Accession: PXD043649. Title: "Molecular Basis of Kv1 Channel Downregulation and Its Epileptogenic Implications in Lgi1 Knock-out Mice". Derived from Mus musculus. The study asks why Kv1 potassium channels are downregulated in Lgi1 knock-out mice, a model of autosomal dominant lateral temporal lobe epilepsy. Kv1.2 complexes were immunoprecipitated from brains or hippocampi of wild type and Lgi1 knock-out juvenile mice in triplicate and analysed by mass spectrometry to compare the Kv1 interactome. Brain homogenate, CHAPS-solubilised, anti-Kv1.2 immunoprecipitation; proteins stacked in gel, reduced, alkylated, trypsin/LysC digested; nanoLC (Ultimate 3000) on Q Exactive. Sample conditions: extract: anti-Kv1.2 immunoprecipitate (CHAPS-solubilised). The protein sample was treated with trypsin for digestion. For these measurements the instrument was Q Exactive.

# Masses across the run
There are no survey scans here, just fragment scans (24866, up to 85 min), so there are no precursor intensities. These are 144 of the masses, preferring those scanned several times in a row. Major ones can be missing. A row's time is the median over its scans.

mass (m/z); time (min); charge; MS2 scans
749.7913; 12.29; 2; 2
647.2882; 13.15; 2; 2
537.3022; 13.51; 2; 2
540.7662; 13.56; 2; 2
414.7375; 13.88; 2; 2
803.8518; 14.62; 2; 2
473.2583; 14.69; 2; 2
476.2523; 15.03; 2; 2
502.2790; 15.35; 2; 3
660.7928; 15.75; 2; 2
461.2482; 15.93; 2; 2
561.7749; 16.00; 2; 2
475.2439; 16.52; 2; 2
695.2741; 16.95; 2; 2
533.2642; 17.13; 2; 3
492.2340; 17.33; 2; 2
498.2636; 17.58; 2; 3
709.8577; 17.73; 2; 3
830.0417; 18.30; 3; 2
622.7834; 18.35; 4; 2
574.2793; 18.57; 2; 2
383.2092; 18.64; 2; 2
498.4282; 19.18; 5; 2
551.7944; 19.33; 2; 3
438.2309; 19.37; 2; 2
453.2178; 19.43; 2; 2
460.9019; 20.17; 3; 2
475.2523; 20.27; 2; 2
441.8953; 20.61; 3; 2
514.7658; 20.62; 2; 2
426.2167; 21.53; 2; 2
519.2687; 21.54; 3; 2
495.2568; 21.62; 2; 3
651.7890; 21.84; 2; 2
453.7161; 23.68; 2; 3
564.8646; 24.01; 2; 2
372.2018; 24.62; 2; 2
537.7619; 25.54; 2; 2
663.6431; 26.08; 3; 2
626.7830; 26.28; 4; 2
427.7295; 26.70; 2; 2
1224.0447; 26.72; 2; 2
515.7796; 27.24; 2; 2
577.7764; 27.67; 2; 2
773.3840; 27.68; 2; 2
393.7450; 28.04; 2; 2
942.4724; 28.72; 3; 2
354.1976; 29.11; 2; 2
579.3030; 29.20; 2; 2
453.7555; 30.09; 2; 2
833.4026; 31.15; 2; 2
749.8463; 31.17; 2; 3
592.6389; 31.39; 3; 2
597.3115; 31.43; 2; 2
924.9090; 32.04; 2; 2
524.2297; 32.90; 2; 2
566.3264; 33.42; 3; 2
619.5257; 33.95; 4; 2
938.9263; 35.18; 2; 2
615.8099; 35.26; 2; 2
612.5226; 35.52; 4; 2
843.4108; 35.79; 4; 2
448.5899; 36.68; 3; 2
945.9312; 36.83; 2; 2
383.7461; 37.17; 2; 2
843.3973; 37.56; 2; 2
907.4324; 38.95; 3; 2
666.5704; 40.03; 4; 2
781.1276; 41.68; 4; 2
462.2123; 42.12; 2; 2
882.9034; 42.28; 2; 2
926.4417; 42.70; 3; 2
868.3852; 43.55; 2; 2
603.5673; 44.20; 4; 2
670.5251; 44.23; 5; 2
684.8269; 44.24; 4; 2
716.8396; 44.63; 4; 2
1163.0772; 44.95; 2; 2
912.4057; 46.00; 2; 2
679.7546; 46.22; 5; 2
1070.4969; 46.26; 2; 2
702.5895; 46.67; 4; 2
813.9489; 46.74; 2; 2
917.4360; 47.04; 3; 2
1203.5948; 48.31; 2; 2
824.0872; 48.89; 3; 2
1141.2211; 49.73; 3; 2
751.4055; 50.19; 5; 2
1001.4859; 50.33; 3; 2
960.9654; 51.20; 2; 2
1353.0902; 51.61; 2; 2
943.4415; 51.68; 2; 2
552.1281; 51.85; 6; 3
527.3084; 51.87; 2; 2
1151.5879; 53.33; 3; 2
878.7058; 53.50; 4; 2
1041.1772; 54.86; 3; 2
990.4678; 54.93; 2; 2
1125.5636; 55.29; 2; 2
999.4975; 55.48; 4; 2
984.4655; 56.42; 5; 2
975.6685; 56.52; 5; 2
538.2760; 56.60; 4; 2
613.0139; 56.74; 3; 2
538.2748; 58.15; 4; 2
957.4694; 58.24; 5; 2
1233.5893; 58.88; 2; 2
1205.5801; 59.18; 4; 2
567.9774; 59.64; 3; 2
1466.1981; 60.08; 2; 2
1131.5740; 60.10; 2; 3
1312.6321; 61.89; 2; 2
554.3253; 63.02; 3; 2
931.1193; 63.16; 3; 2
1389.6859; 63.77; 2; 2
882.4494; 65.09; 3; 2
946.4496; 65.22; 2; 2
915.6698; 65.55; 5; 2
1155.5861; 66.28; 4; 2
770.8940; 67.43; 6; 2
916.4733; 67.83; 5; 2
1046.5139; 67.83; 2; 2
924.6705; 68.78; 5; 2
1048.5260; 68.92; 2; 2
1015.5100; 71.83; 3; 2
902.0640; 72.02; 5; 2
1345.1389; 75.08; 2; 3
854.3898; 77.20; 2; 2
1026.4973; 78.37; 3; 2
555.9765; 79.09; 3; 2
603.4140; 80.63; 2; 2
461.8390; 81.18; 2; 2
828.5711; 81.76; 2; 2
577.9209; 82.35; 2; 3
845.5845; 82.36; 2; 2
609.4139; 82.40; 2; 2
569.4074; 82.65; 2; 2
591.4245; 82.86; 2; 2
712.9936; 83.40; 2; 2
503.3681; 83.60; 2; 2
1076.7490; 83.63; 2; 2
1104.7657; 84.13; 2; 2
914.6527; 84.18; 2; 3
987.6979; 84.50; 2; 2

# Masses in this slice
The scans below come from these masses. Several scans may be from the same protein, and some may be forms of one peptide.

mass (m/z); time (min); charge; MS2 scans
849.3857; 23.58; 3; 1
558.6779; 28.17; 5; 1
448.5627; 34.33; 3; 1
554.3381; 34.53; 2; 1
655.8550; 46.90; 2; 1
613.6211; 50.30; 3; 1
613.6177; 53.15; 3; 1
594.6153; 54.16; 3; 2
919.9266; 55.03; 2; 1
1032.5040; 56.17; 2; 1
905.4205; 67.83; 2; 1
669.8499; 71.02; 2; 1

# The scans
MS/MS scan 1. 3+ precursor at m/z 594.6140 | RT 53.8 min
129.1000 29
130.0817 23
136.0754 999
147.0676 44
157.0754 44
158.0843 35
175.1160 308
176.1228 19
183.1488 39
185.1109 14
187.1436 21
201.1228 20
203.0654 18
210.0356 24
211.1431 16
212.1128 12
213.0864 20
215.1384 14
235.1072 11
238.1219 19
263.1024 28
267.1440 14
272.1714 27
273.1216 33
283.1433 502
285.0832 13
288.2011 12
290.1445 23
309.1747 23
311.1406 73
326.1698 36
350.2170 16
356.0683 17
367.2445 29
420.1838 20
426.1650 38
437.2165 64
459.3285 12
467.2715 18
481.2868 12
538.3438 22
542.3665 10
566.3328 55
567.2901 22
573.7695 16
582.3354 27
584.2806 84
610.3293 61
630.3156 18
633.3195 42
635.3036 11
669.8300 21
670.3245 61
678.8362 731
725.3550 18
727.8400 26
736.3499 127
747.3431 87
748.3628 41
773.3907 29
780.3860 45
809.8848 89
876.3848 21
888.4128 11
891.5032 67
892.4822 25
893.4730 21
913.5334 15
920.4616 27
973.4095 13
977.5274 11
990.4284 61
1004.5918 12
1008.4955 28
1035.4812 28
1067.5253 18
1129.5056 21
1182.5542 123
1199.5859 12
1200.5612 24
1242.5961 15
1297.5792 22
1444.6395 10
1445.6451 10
Marked peaks: y(1) +R at 175.1160, y(2) +D at 290.1445, y(3) +F at 437.2165, y(4) +F at 584.2806, y(5) +Y at 747.3431, y(6) +E at 876.3848, y(7) +N at 990.4284, y(8)++ +R at 573.7695, y(9)++ +L at 630.3156, y(10)++ +P at 678.8362, y(11)++ +D at 736.3499, y(12)++ +F at 809.8848, b(2) +YF at 311.1406, b(3) +D at 426.1650, b(8) at 1035.4812, y(2)-NH3 at 273.1216, y(3)-NH3 at 420.1838, y(7)-NH3 at 973.4095, y(8)-NH3 at 1129.5056, y(9)-NH3 at 1242.5961, y(10)-H2O++ at 669.8300, y(10)-NH3++ at 670.3245, y(11)-NH3++ at 727.8400, a(2) at 283.1433, internal-PL-CO at 183.1488, internal-PL at 211.1431, internal-DP at 213.0864, internal-FD-CO at 235.1072, internal-FD at 263.1024, internal-DPL at 326.1698, internal-PLR at 367.2445, internal-PLRN at 481.2868, internal-PLRNE at 610.3293, internal-PLRNEY at 773.3907, imm Y at 136.0754
Candidate: YFDPLRNEYFFDR [99%]
From: Potassium voltage-gated channel subfamily A member 4 (Kcna4, Q61423) (or a close relative)

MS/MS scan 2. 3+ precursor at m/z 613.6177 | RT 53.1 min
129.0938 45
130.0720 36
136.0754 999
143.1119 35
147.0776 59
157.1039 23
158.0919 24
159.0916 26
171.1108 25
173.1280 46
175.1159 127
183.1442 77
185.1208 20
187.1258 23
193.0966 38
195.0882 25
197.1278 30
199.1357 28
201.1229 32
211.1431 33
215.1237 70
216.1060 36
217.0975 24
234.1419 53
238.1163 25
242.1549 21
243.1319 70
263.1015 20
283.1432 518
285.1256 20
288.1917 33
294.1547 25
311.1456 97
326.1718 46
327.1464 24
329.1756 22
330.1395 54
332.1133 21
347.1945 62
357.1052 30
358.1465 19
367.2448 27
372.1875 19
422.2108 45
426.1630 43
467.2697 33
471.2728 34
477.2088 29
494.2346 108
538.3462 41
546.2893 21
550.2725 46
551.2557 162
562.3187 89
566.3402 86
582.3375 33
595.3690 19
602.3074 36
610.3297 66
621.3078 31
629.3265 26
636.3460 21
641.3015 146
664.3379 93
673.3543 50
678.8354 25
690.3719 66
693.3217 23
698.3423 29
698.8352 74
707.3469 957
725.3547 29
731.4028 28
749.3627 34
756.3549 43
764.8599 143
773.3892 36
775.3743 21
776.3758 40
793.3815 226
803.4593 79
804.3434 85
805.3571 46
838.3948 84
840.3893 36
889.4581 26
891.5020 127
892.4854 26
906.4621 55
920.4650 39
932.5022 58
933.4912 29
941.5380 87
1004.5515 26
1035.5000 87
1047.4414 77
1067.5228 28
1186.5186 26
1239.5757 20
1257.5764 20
Compared with scan 1, the neutral mass is about 57.01 Da heavier. The peaks in common include scan 1's b(3), b(8) and y(1). Moved by the same mass, divided by the ion's charge: scan 1's y(3) to 494.2346, y(4) to 641.3015, y(7) to 1047.4414, y(10)++ to 707.3469, y(11)++ to 764.8599.
Marked peaks: y(1) +R at 175.1159, y(3) +FD[+57.0215] at 494.2346, y(4) +F at 641.3015, y(7) +NEY at 1047.4414, y(10)++ +PLR at 707.3469, y(11)++ +D at 764.8599, y(12)++ +F at 838.3948, b(3) +YFD at 426.1630, b(8) at 1035.5000, y(1)-NH3 at 158.0919, y(2)-NH3 at 330.1395, y(3)-NH3 at 477.2088, y(8)-NH3 at 1186.5186, y(10)-H2O++ at 698.3423, y(10)-NH3++ at 698.8352, y(11)-NH3++ at 756.3549, b(6)-NH3 at 775.3743, a(2) at 283.1432, internal-PL at 211.1431, internal-FD at 263.1015, internal-DPL at 326.1718, internal-PLR at 367.2448, internal-PLRNE at 610.3297, internal-PLRNEY at 773.3892, imm Y at 136.0754
Candidate: YFDPLRNEYFFD[+57.0215]R [75%]
From: Potassium voltage-gated channel subfamily A member 4 (Kcna4, Q61423) (or a close relative), if the peptide is right

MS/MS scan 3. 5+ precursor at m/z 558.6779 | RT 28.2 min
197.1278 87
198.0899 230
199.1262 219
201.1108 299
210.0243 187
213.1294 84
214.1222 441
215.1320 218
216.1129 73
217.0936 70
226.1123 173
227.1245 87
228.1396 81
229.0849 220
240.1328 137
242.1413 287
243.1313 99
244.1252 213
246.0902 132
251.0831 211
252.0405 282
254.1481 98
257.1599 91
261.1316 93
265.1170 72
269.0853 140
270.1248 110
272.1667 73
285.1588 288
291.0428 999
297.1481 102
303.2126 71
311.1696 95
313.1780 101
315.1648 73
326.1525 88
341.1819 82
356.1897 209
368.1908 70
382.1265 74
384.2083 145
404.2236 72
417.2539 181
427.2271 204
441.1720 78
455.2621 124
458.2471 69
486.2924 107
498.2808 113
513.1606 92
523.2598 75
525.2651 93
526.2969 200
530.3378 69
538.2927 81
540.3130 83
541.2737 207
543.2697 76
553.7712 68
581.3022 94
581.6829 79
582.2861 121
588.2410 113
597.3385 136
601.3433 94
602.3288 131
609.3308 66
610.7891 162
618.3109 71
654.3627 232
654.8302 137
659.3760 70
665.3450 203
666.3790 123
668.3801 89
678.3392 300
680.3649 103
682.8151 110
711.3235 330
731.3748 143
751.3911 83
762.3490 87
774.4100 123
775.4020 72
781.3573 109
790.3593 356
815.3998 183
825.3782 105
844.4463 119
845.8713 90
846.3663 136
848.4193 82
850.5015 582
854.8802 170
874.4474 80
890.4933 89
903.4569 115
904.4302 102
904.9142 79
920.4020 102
Marked peaks: y(3) +QTR at 404.2236, y(4) +H at 541.2737, y(5) +H at 678.3392, y(6) +H at 815.3998, y(8)++ +PH at 525.2651, y(9)++ +G at 553.7712, y(10)++ +G at 582.2861, y(11)++ +G at 610.7891, y(13)++ +GS at 682.8151, y(14)++ +G at 711.3235, y(16)++ +GT at 790.3593, y(17)++ +E at 854.8802, y(18)++ +V at 904.4302, b(3) +AAA at 214.1222, b(4) +A at 285.1588, b(5) +A at 356.1897, b(6) +A at 427.2271, b(7) +V at 526.2969, b(8) +A at 597.3385, b(9) +A at 668.3801, y(16)-H2O++ at 781.3573, y(17)-H2O++ at 845.8713, y(17)-NH3++ at 846.3663, a(4) at 257.1599, internal-AAAT at 315.1648
Candidate: AAAAAAVAAATAAVEGTGGSGGGPHHHHQTR [99%]
From: Potassium voltage-gated channel subfamily A member 4 (Kcna4, Q61423)

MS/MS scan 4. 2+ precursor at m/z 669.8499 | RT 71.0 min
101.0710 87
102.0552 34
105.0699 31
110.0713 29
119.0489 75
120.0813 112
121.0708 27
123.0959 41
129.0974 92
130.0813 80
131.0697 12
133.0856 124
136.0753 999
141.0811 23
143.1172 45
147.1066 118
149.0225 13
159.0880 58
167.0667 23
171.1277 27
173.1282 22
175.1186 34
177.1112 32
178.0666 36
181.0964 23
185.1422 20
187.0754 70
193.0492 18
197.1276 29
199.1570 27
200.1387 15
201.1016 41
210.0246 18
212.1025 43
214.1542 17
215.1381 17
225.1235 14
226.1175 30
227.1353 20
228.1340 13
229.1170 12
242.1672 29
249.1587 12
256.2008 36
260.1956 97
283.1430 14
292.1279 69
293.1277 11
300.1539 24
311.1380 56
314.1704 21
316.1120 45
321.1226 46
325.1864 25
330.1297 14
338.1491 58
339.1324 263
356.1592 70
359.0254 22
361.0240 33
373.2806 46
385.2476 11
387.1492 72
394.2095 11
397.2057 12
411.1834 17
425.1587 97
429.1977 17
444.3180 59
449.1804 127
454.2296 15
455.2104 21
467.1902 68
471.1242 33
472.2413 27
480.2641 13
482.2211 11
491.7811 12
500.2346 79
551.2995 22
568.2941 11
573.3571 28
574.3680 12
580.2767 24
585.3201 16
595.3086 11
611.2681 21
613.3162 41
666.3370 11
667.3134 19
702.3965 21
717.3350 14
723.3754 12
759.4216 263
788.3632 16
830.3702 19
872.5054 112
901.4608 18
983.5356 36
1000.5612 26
Marked peaks: y(2) +LK at 260.1956, y(3) +L at 373.2806, y(4) +A at 444.3180, y(5) +E at 573.3571, y(6) +E at 702.3965, y(7) +G at 759.4216, y(8) +L at 872.5054, y(9) +Q at 1000.5612, b(2) +[+27.9949]-FY at 339.1324, b(3) +Q at 467.1902, b(4) +L at 580.2767, y(9)-NH3 at 983.5356, y(9)-H2O++ at 491.7811, b(2)-H2O at 321.1226, b(3)-H2O at 449.1804, a(2) at 311.1380, internal-YQ at 292.1279, internal-LGE at 300.1539, internal-EAL at 314.1704, internal-GEE at 316.1120, internal-EEA at 330.1297, internal-GEEA at 387.1492, internal-LGEE at 429.1977, imm Q at 101.0710, imm E at 102.0552, imm F at 120.0813, imm Y at 136.0753
Candidate: [+27.9949]-FYQLGEEALLK [80%]
From: Potassium voltage-gated channel subfamily A member 4 (Kcna4, Q61423), if the peptide is right

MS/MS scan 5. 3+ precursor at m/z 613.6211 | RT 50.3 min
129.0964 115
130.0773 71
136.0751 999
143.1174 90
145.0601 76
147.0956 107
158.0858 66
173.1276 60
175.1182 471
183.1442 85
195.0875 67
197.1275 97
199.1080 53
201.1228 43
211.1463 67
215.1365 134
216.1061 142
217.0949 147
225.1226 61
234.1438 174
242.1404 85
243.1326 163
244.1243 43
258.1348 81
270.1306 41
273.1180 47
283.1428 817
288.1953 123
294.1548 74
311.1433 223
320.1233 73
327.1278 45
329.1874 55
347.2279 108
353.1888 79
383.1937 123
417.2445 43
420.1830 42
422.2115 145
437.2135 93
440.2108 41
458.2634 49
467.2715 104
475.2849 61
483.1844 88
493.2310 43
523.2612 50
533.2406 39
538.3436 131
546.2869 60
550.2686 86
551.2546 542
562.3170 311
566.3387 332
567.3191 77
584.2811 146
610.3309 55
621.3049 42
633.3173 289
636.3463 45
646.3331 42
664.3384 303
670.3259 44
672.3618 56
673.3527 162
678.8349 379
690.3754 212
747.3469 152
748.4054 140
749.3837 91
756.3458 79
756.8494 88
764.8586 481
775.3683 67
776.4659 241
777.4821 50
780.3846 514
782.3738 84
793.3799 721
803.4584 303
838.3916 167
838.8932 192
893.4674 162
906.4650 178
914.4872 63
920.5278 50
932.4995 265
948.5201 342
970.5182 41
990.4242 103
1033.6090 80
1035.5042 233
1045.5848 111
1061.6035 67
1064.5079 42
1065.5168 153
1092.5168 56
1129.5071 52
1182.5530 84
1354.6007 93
Compared with scan 1, the neutral mass is about 57.02 Da heavier. Recurring here: scan 1's b(2), y(1), y(3), y(4), y(5), y(7) and y(10)++. Moved by the same mass, divided by the ion's charge: that scan's b(3) to 483.1844, b(8) to 1092.5168, y(11)++ to 764.8586, y(12)++ to 838.3916.
Marked peaks: y(1) +R at 175.1182, y(3) +FD at 437.2135, y(4) +F at 584.2811, y(5) +Y at 747.3469, y(7) +NE at 990.4242, y(10)++ +PLR at 678.8349, y(11)++ +D[+57.0215] at 764.8586, y(12)++ +F at 838.3916, b(2) +YF at 311.1433, b(3) +D[+57.0215] at 483.1844, b(8) at 1092.5168, b(11)++ +YFF at 775.3683, y(2)-NH3 at 273.1180, y(3)-NH3 at 420.1830, y(8)-NH3 at 1129.5071, y(9)-H2O++ at 621.3049, y(10)-NH3++ at 670.3259, y(11)-NH3++ at 756.3458, a(2) at 283.1428, a(8) at 1064.5079, internal-D[+57.0215]PL at 383.1937, internal-PLRNE at 610.3309, imm Y at 136.0751, y(11)-NH3++ 13C at 756.8494, y(12)++ 13C at 838.8932
Candidate: YFD[+57.0215]PLRNEYFFDR [90%]
From: Potassium voltage-gated channel subfamily A member 4 (Kcna4, Q61423) (or a close relative)

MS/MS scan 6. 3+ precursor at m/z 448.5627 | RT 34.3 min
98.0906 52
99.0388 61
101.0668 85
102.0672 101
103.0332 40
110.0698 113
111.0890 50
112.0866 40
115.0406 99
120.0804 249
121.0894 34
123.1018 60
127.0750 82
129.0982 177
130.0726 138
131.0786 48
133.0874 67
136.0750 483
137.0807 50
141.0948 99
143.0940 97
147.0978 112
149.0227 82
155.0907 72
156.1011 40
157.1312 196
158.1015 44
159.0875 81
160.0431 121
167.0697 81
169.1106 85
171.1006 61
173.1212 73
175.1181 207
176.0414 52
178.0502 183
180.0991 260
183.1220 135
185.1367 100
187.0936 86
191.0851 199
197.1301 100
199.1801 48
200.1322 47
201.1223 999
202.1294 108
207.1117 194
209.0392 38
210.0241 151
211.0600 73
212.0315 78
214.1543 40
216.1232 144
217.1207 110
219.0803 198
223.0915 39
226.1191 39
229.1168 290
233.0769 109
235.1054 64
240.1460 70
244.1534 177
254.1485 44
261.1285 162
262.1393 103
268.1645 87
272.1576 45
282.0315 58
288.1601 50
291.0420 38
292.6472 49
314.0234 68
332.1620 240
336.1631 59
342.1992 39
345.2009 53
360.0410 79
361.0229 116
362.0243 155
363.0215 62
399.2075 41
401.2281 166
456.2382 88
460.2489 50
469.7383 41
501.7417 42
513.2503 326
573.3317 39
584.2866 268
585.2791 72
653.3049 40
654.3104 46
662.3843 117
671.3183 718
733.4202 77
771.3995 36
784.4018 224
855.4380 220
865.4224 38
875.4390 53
Marked peaks: y(1) +R at 175.1181, y(3) +HS at 399.2075, y(5) +GG at 513.2503, y(6) +A at 584.2866, y(6)++ at 292.6472, y(7) +S at 671.3183, y(7)++ at 336.1631, y(8) +L at 784.4018, y(9) +A at 855.4380, y(10)++ +M[+15.9949] at 501.7417, b(2) +DL at 229.1168, b(3) +I at 342.1992, b(12)++ at 585.2791, y(7)-H2O at 653.3049, y(10)-CH4SO++ at 469.7383, a(2) at 201.1223, internal-ALS-H2O at 254.1485, internal-ALS at 272.1576, internal-IM[+15.9949]A at 332.1620, imm H at 110.0698, imm R-NH3 at 112.0866
Candidate: DLIM[+15.9949]ALSAGGHSR [99%]
From: Potassium voltage-gated channel subfamily A member 4 (Kcna4, Q61423)

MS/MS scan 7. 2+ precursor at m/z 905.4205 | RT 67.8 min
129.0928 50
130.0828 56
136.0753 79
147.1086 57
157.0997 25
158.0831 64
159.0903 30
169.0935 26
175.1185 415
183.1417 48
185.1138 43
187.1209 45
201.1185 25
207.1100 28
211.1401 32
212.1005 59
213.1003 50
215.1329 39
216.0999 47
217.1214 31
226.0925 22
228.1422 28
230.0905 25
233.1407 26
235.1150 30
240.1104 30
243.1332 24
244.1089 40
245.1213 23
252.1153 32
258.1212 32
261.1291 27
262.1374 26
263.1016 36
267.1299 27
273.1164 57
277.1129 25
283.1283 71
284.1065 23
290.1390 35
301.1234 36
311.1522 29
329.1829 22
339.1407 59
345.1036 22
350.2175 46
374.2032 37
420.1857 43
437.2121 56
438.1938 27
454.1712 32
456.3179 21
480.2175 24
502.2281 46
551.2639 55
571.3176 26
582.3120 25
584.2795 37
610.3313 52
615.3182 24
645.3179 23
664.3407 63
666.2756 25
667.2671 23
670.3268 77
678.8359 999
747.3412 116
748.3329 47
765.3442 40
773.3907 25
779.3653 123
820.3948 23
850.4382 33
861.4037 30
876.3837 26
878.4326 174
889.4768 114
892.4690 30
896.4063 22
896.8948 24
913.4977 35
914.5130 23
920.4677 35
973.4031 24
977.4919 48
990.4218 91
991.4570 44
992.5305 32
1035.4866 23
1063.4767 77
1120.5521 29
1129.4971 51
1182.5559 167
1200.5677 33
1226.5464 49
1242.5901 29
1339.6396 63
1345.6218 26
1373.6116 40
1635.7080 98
Against scan 1, this peptide measures about 28.01 Da heavier. Shared peaks include scan 1's y(1), y(3), y(4), y(5), y(6), y(7) and y(10)++. Shifted by that mass: that scan's b(8) to 1063.4767.
Marked peaks: y(1) +R at 175.1185, y(3) +FD at 437.2121, y(4) +F at 584.2795, y(5) +Y at 747.3412, y(6) +E at 876.3837, y(7) +N at 990.4218, y(10)++ +PLR at 678.8359, b(6) at 820.3948, b(8) +NE at 1063.4767, b(9) +Y at 1226.5464, b(10) +F at 1373.6116, b(12) +FD at 1635.7080, y(2)-NH3 at 273.1164, y(3)-NH3 at 420.1857, y(7)-NH3 at 973.4031, y(8)-NH3 at 1129.4971, y(9)-NH3 at 1242.5901, y(10)-NH3 at 1339.6396, y(10)-NH3++ at 670.3268, a(8) at 1035.4866, a(10) at 1345.6218, precursor-H2O++ at 896.4063, precursor-NH3++ at 896.8948, internal-FD at 263.1016, internal-PLRNE at 610.3313, internal-PLRNEY at 773.3907, imm Y at 136.0753
Candidate: [+27.9949]-YFDPLRNEYFFDR [90%]
From: Potassium voltage-gated channel subfamily A member 4 (Kcna4, Q61423) (or a close relative)

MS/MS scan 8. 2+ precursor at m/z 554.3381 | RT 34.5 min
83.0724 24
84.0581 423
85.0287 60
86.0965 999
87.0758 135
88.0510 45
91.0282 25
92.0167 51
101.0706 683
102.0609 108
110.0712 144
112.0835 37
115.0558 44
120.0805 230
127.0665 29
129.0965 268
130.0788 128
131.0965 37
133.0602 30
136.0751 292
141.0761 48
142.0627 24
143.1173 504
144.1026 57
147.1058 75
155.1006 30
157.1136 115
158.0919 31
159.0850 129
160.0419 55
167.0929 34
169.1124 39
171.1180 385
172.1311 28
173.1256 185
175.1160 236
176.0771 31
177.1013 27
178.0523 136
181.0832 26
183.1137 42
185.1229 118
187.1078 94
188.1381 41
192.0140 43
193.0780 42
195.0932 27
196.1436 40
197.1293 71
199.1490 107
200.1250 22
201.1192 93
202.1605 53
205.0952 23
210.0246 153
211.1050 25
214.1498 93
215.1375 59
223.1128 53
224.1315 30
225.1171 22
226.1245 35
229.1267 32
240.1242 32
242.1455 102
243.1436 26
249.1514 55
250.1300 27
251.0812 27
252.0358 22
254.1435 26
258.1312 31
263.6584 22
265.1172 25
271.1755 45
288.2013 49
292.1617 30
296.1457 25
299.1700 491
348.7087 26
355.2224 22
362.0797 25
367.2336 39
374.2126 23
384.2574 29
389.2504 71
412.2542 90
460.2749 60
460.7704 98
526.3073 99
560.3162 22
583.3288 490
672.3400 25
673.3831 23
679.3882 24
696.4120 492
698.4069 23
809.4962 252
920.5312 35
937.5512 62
Marked peaks: y(1) +R at 175.1160, y(2) +L at 288.2013, y(3) +T at 389.2504, y(4) +H at 526.3073, y(5) +G at 583.3288, y(6) +L at 696.4120, y(6)++ at 348.7087, y(7) +I at 809.4962, y(8) +Q at 937.5512, b(3) +GLQ at 299.1700, b(4) +I at 412.2542, y(1)-NH3 at 158.0919, y(6)-NH3 at 679.3882, y(8)-NH3 at 920.5312, y(8)-H2O++ at 460.2749, y(8)-NH3++ at 460.7704, a(2) at 143.1173, a(3) at 271.1755, a(4) at 384.2574, internal-TL-H2O at 197.1293, internal-TL at 215.1375, imm L/I at 86.0965, imm Q at 101.0706, imm H at 110.0712
Candidate: GLQILGHTLR [99%]
From: Potassium voltage-gated channel subfamily A member 4 (Kcna4, Q61423)

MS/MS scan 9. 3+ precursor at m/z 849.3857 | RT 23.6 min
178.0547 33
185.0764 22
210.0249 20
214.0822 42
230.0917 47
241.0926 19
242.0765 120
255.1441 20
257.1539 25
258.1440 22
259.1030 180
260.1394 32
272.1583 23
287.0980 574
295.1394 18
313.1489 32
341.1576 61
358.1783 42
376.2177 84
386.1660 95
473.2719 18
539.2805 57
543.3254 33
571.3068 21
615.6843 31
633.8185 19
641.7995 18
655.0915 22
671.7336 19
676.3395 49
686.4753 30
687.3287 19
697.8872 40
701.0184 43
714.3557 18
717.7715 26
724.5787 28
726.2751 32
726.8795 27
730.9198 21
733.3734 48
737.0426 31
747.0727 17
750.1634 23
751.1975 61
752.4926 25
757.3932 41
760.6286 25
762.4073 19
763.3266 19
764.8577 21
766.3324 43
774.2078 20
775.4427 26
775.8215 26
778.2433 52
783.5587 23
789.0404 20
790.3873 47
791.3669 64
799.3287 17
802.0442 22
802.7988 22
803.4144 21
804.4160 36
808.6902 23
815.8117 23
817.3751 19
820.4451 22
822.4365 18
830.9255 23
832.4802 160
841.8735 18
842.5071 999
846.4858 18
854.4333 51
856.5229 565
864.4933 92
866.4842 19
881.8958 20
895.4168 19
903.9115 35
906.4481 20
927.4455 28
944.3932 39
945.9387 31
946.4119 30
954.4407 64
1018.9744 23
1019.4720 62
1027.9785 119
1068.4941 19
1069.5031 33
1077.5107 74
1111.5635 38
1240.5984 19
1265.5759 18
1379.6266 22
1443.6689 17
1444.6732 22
Marked peaks: y(3) +TQK at 376.2177, y(4) +Y at 539.2805, y(6) +NH at 790.3873, y(7) +H at 927.4455, y(9) +AL at 1111.5635, y(10) +E at 1240.5984, b(6) at 676.3395, y(2)-NH3 at 258.1440
Candidate: RGDVFTC[+57.0215]SVM[+15.9949]HEALHNHYTQK [65%]

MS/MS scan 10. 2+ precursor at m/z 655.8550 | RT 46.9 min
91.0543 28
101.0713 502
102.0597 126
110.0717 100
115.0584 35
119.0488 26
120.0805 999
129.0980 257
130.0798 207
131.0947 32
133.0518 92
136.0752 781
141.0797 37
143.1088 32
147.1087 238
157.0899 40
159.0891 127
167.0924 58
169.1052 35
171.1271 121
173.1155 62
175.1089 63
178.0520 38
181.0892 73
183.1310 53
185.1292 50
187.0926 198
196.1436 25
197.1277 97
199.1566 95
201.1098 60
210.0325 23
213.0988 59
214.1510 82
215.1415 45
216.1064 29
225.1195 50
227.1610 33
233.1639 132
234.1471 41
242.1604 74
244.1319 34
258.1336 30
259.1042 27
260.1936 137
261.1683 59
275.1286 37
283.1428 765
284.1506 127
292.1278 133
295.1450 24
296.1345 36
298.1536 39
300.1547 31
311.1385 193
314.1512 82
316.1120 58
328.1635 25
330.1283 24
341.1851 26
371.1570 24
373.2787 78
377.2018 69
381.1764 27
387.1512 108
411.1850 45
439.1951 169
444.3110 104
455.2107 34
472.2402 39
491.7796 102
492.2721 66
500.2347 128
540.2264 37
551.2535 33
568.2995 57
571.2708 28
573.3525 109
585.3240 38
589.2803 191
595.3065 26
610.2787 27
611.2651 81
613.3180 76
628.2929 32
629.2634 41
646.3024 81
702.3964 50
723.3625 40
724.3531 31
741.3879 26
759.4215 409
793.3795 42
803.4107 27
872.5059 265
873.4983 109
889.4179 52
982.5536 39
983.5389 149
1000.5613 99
Marked peaks: y(2) +LK at 260.1936, y(3) +L at 373.2787, y(4) +A at 444.3110, y(5) +E at 573.3525, y(6) +E at 702.3964, y(7) +G at 759.4215, y(8) +L at 872.5059, y(9) +Q at 1000.5613, b(2) +FY at 311.1385, b(3) +Q at 439.1951, y(9)-H2O at 982.5536, y(9)-NH3 at 983.5389, y(9)-H2O++ at 491.7796, y(9)-NH3++ at 492.2721, a(2) at 283.1428, internal-AL at 185.1292, internal-YQ at 292.1278, internal-LGE at 300.1547, internal-GEE at 316.1120, internal-EEA at 330.1283, internal-GEEA at 387.1512, imm Q at 101.0713, imm F at 120.0805, imm Y at 136.0752
Candidate: FYQLGEEALLK [99%]
From: Potassium voltage-gated channel subfamily A member 4 (Kcna4, Q61423)

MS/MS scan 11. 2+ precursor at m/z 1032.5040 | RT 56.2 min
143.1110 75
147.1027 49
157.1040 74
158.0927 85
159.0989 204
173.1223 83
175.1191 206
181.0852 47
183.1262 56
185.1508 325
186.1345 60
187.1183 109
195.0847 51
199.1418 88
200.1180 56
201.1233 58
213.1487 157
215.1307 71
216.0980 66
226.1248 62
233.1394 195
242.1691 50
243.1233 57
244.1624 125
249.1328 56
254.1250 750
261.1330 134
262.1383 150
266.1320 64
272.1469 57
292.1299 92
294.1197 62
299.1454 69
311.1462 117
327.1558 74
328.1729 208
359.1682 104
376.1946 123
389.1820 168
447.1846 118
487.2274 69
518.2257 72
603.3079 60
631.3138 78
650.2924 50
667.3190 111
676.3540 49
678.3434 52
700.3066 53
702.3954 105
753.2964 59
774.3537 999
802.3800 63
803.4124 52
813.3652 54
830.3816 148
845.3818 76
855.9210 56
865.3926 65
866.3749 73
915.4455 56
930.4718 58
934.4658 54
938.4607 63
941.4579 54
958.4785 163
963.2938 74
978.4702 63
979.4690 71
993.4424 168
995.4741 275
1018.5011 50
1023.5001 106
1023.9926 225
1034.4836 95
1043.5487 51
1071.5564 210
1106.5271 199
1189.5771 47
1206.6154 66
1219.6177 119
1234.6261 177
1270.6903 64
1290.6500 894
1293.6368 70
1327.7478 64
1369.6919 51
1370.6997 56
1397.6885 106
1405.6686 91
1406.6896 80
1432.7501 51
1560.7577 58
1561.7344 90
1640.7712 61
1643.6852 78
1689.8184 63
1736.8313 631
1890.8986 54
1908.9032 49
Marked peaks: y(1) +R at 175.1191, y(4) +SGG at 376.1946, y(6) +YQ at 667.3190, y(7) +Y at 830.3816, y(8) +Y at 993.4424, y(9) +L at 1106.5271, y(10) +I at 1219.6177, y(11) +A at 1290.6500, y(12) +D at 1405.6686, y(15) +PSF at 1736.8313, b(2) +[+57.0215]-NR at 328.1729, b(6) at 774.3537, b(7) +A at 845.3818, b(8) +I at 958.4785, b(9) +L at 1071.5564, b(10) +Y at 1234.6261, b(11) +Y at 1397.6885, b(12) +Y at 1560.7577, y(1)-NH3 at 158.0927, y(4)-NH3 at 359.1682, y(5)-NH3 at 487.2274, y(6)-NH3 at 650.2924, y(16)-NH3++ at 938.4607, b(2)-NH3 at 311.1462, b(8)-NH3 at 941.4579, a(11) at 1369.6919, precursor-H2O++ at 1023.5001, precursor-NH3++ at 1023.9926, internal-QS at 216.0980, internal-YQ at 292.1299, internal-PSFD at 447.1846, internal-PSFDA at 518.2257, internal-PSFDAI at 631.3138, a(11) 13C at 1370.6997
Candidate: [+57.0215]-NRPSFDAILYYYQSGGR [70%]
From: Potassium voltage-gated channel subfamily A member 4 (Kcna4, Q61423) (or a close relative), if the peptide is right

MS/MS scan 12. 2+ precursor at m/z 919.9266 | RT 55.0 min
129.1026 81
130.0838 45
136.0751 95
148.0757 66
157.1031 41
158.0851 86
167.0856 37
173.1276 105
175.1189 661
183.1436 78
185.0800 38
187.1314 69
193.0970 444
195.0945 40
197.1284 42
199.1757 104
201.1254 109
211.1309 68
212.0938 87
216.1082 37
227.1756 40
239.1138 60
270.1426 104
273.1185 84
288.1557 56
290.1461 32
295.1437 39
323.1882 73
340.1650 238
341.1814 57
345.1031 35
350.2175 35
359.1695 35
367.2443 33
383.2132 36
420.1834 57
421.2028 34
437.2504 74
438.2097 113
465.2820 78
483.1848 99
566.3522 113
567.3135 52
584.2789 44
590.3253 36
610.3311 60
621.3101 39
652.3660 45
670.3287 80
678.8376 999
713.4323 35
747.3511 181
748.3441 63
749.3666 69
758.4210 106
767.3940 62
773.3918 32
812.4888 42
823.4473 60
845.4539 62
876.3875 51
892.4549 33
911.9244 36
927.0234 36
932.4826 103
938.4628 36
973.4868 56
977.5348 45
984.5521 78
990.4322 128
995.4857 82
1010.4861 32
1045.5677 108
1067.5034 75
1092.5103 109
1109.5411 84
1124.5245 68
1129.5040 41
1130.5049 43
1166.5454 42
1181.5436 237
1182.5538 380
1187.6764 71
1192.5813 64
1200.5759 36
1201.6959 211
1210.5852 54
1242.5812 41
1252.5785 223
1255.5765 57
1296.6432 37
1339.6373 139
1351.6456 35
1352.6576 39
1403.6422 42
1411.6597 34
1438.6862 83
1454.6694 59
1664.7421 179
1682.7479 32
Same neutral mass as scan 5, at another charge, but 5 min later. A modification may sit on another residue here, which would move the fragments between the two sites. The peaks in common include scan 5's b(3), b(8), y(1), y(4), y(5), y(7) and y(10)++.
Marked peaks: y(1) +R at 175.1189, y(2) +D at 290.1461, y(4) +FF at 584.2789, y(5) +Y at 747.3511, y(6) +E at 876.3875, y(7) +N at 990.4322, y(10)++ +PLR at 678.8376, b(3) +[+57.0215]-YFD at 483.1848, b(8) at 1092.5103, b(9) +Y at 1255.5765, b(12) +FFD at 1664.7421, y(2)-NH3 at 273.1185, y(3)-NH3 at 420.1834, y(8)-NH3 at 1129.5040, y(9)-NH3 at 1242.5812, y(9)-H2O++ at 621.3101, y(10)-NH3 at 1339.6373, y(10)-NH3++ at 670.3287, y(11)-NH3 at 1454.6694, a(1) at 193.0970, a(2) at 340.1650, internal-FF at 295.1437, internal-PLR at 367.2443, internal-PLRNE at 610.3311, internal-PLRNEY at 773.3918, imm Y at 136.0751, y(8)-NH3 13C at 1130.5049
Candidate: [+57.0215]-YFDPLRNEYFFDR [70%]
From: Potassium voltage-gated channel subfamily A member 4 (Kcna4, Q61423) (or a close relative), if the peptide is right

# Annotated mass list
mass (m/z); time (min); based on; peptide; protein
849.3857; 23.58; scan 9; RGDVFTC[+57.0215]SVM[+15.9949]HEALHNHYTQK (uncertain); -
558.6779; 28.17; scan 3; AAAAAAVAAATAAVEGTGGSGGGPHHHHQTR; Kcna4
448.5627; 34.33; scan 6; DLIM[+15.9949]ALSAGGHSR; Kcna4
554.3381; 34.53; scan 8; GLQILGHTLR; Kcna4
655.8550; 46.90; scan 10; FYQLGEEALLK; Kcna4
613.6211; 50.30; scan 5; YFD[+57.0215]PLRNEYFFDR; Kcna4 (or a close relative)
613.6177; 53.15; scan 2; YFDPLRNEYFFD[+57.0215]R (uncertain); Kcna4 (or a close relative), if the peptide is right
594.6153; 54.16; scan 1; YFDPLRNEYFFDR; Kcna4 (or a close relative)
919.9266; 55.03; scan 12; [+57.0215]-YFDPLRNEYFFDR (uncertain); Kcna4 (or a close relative), if the peptide is right
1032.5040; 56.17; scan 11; [+57.0215]-NRPSFDAILYYYQSGGR (uncertain); Kcna4 (or a close relative), if the peptide is right
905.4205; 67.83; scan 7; [+27.9949]-YFDPLRNEYFFDR; Kcna4 (or a close relative)
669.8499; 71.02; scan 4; [+27.9949]-FYQLGEEALLK (uncertain); Kcna4, if the peptide is right

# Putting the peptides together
- Scans 1, 3, 5, 6, 7, 8 and 10: 5 peptides of Potassium voltage-gated channel subfamily A member 4 (Kcna4, Q61423). These scans cover residues 38-68, 212-224, 259-269, 338-350 and 464-473 of its 654 residues. 1 of the peptides could also come from a close relative. Scans 2, 4, 11 and 12 may belong here too.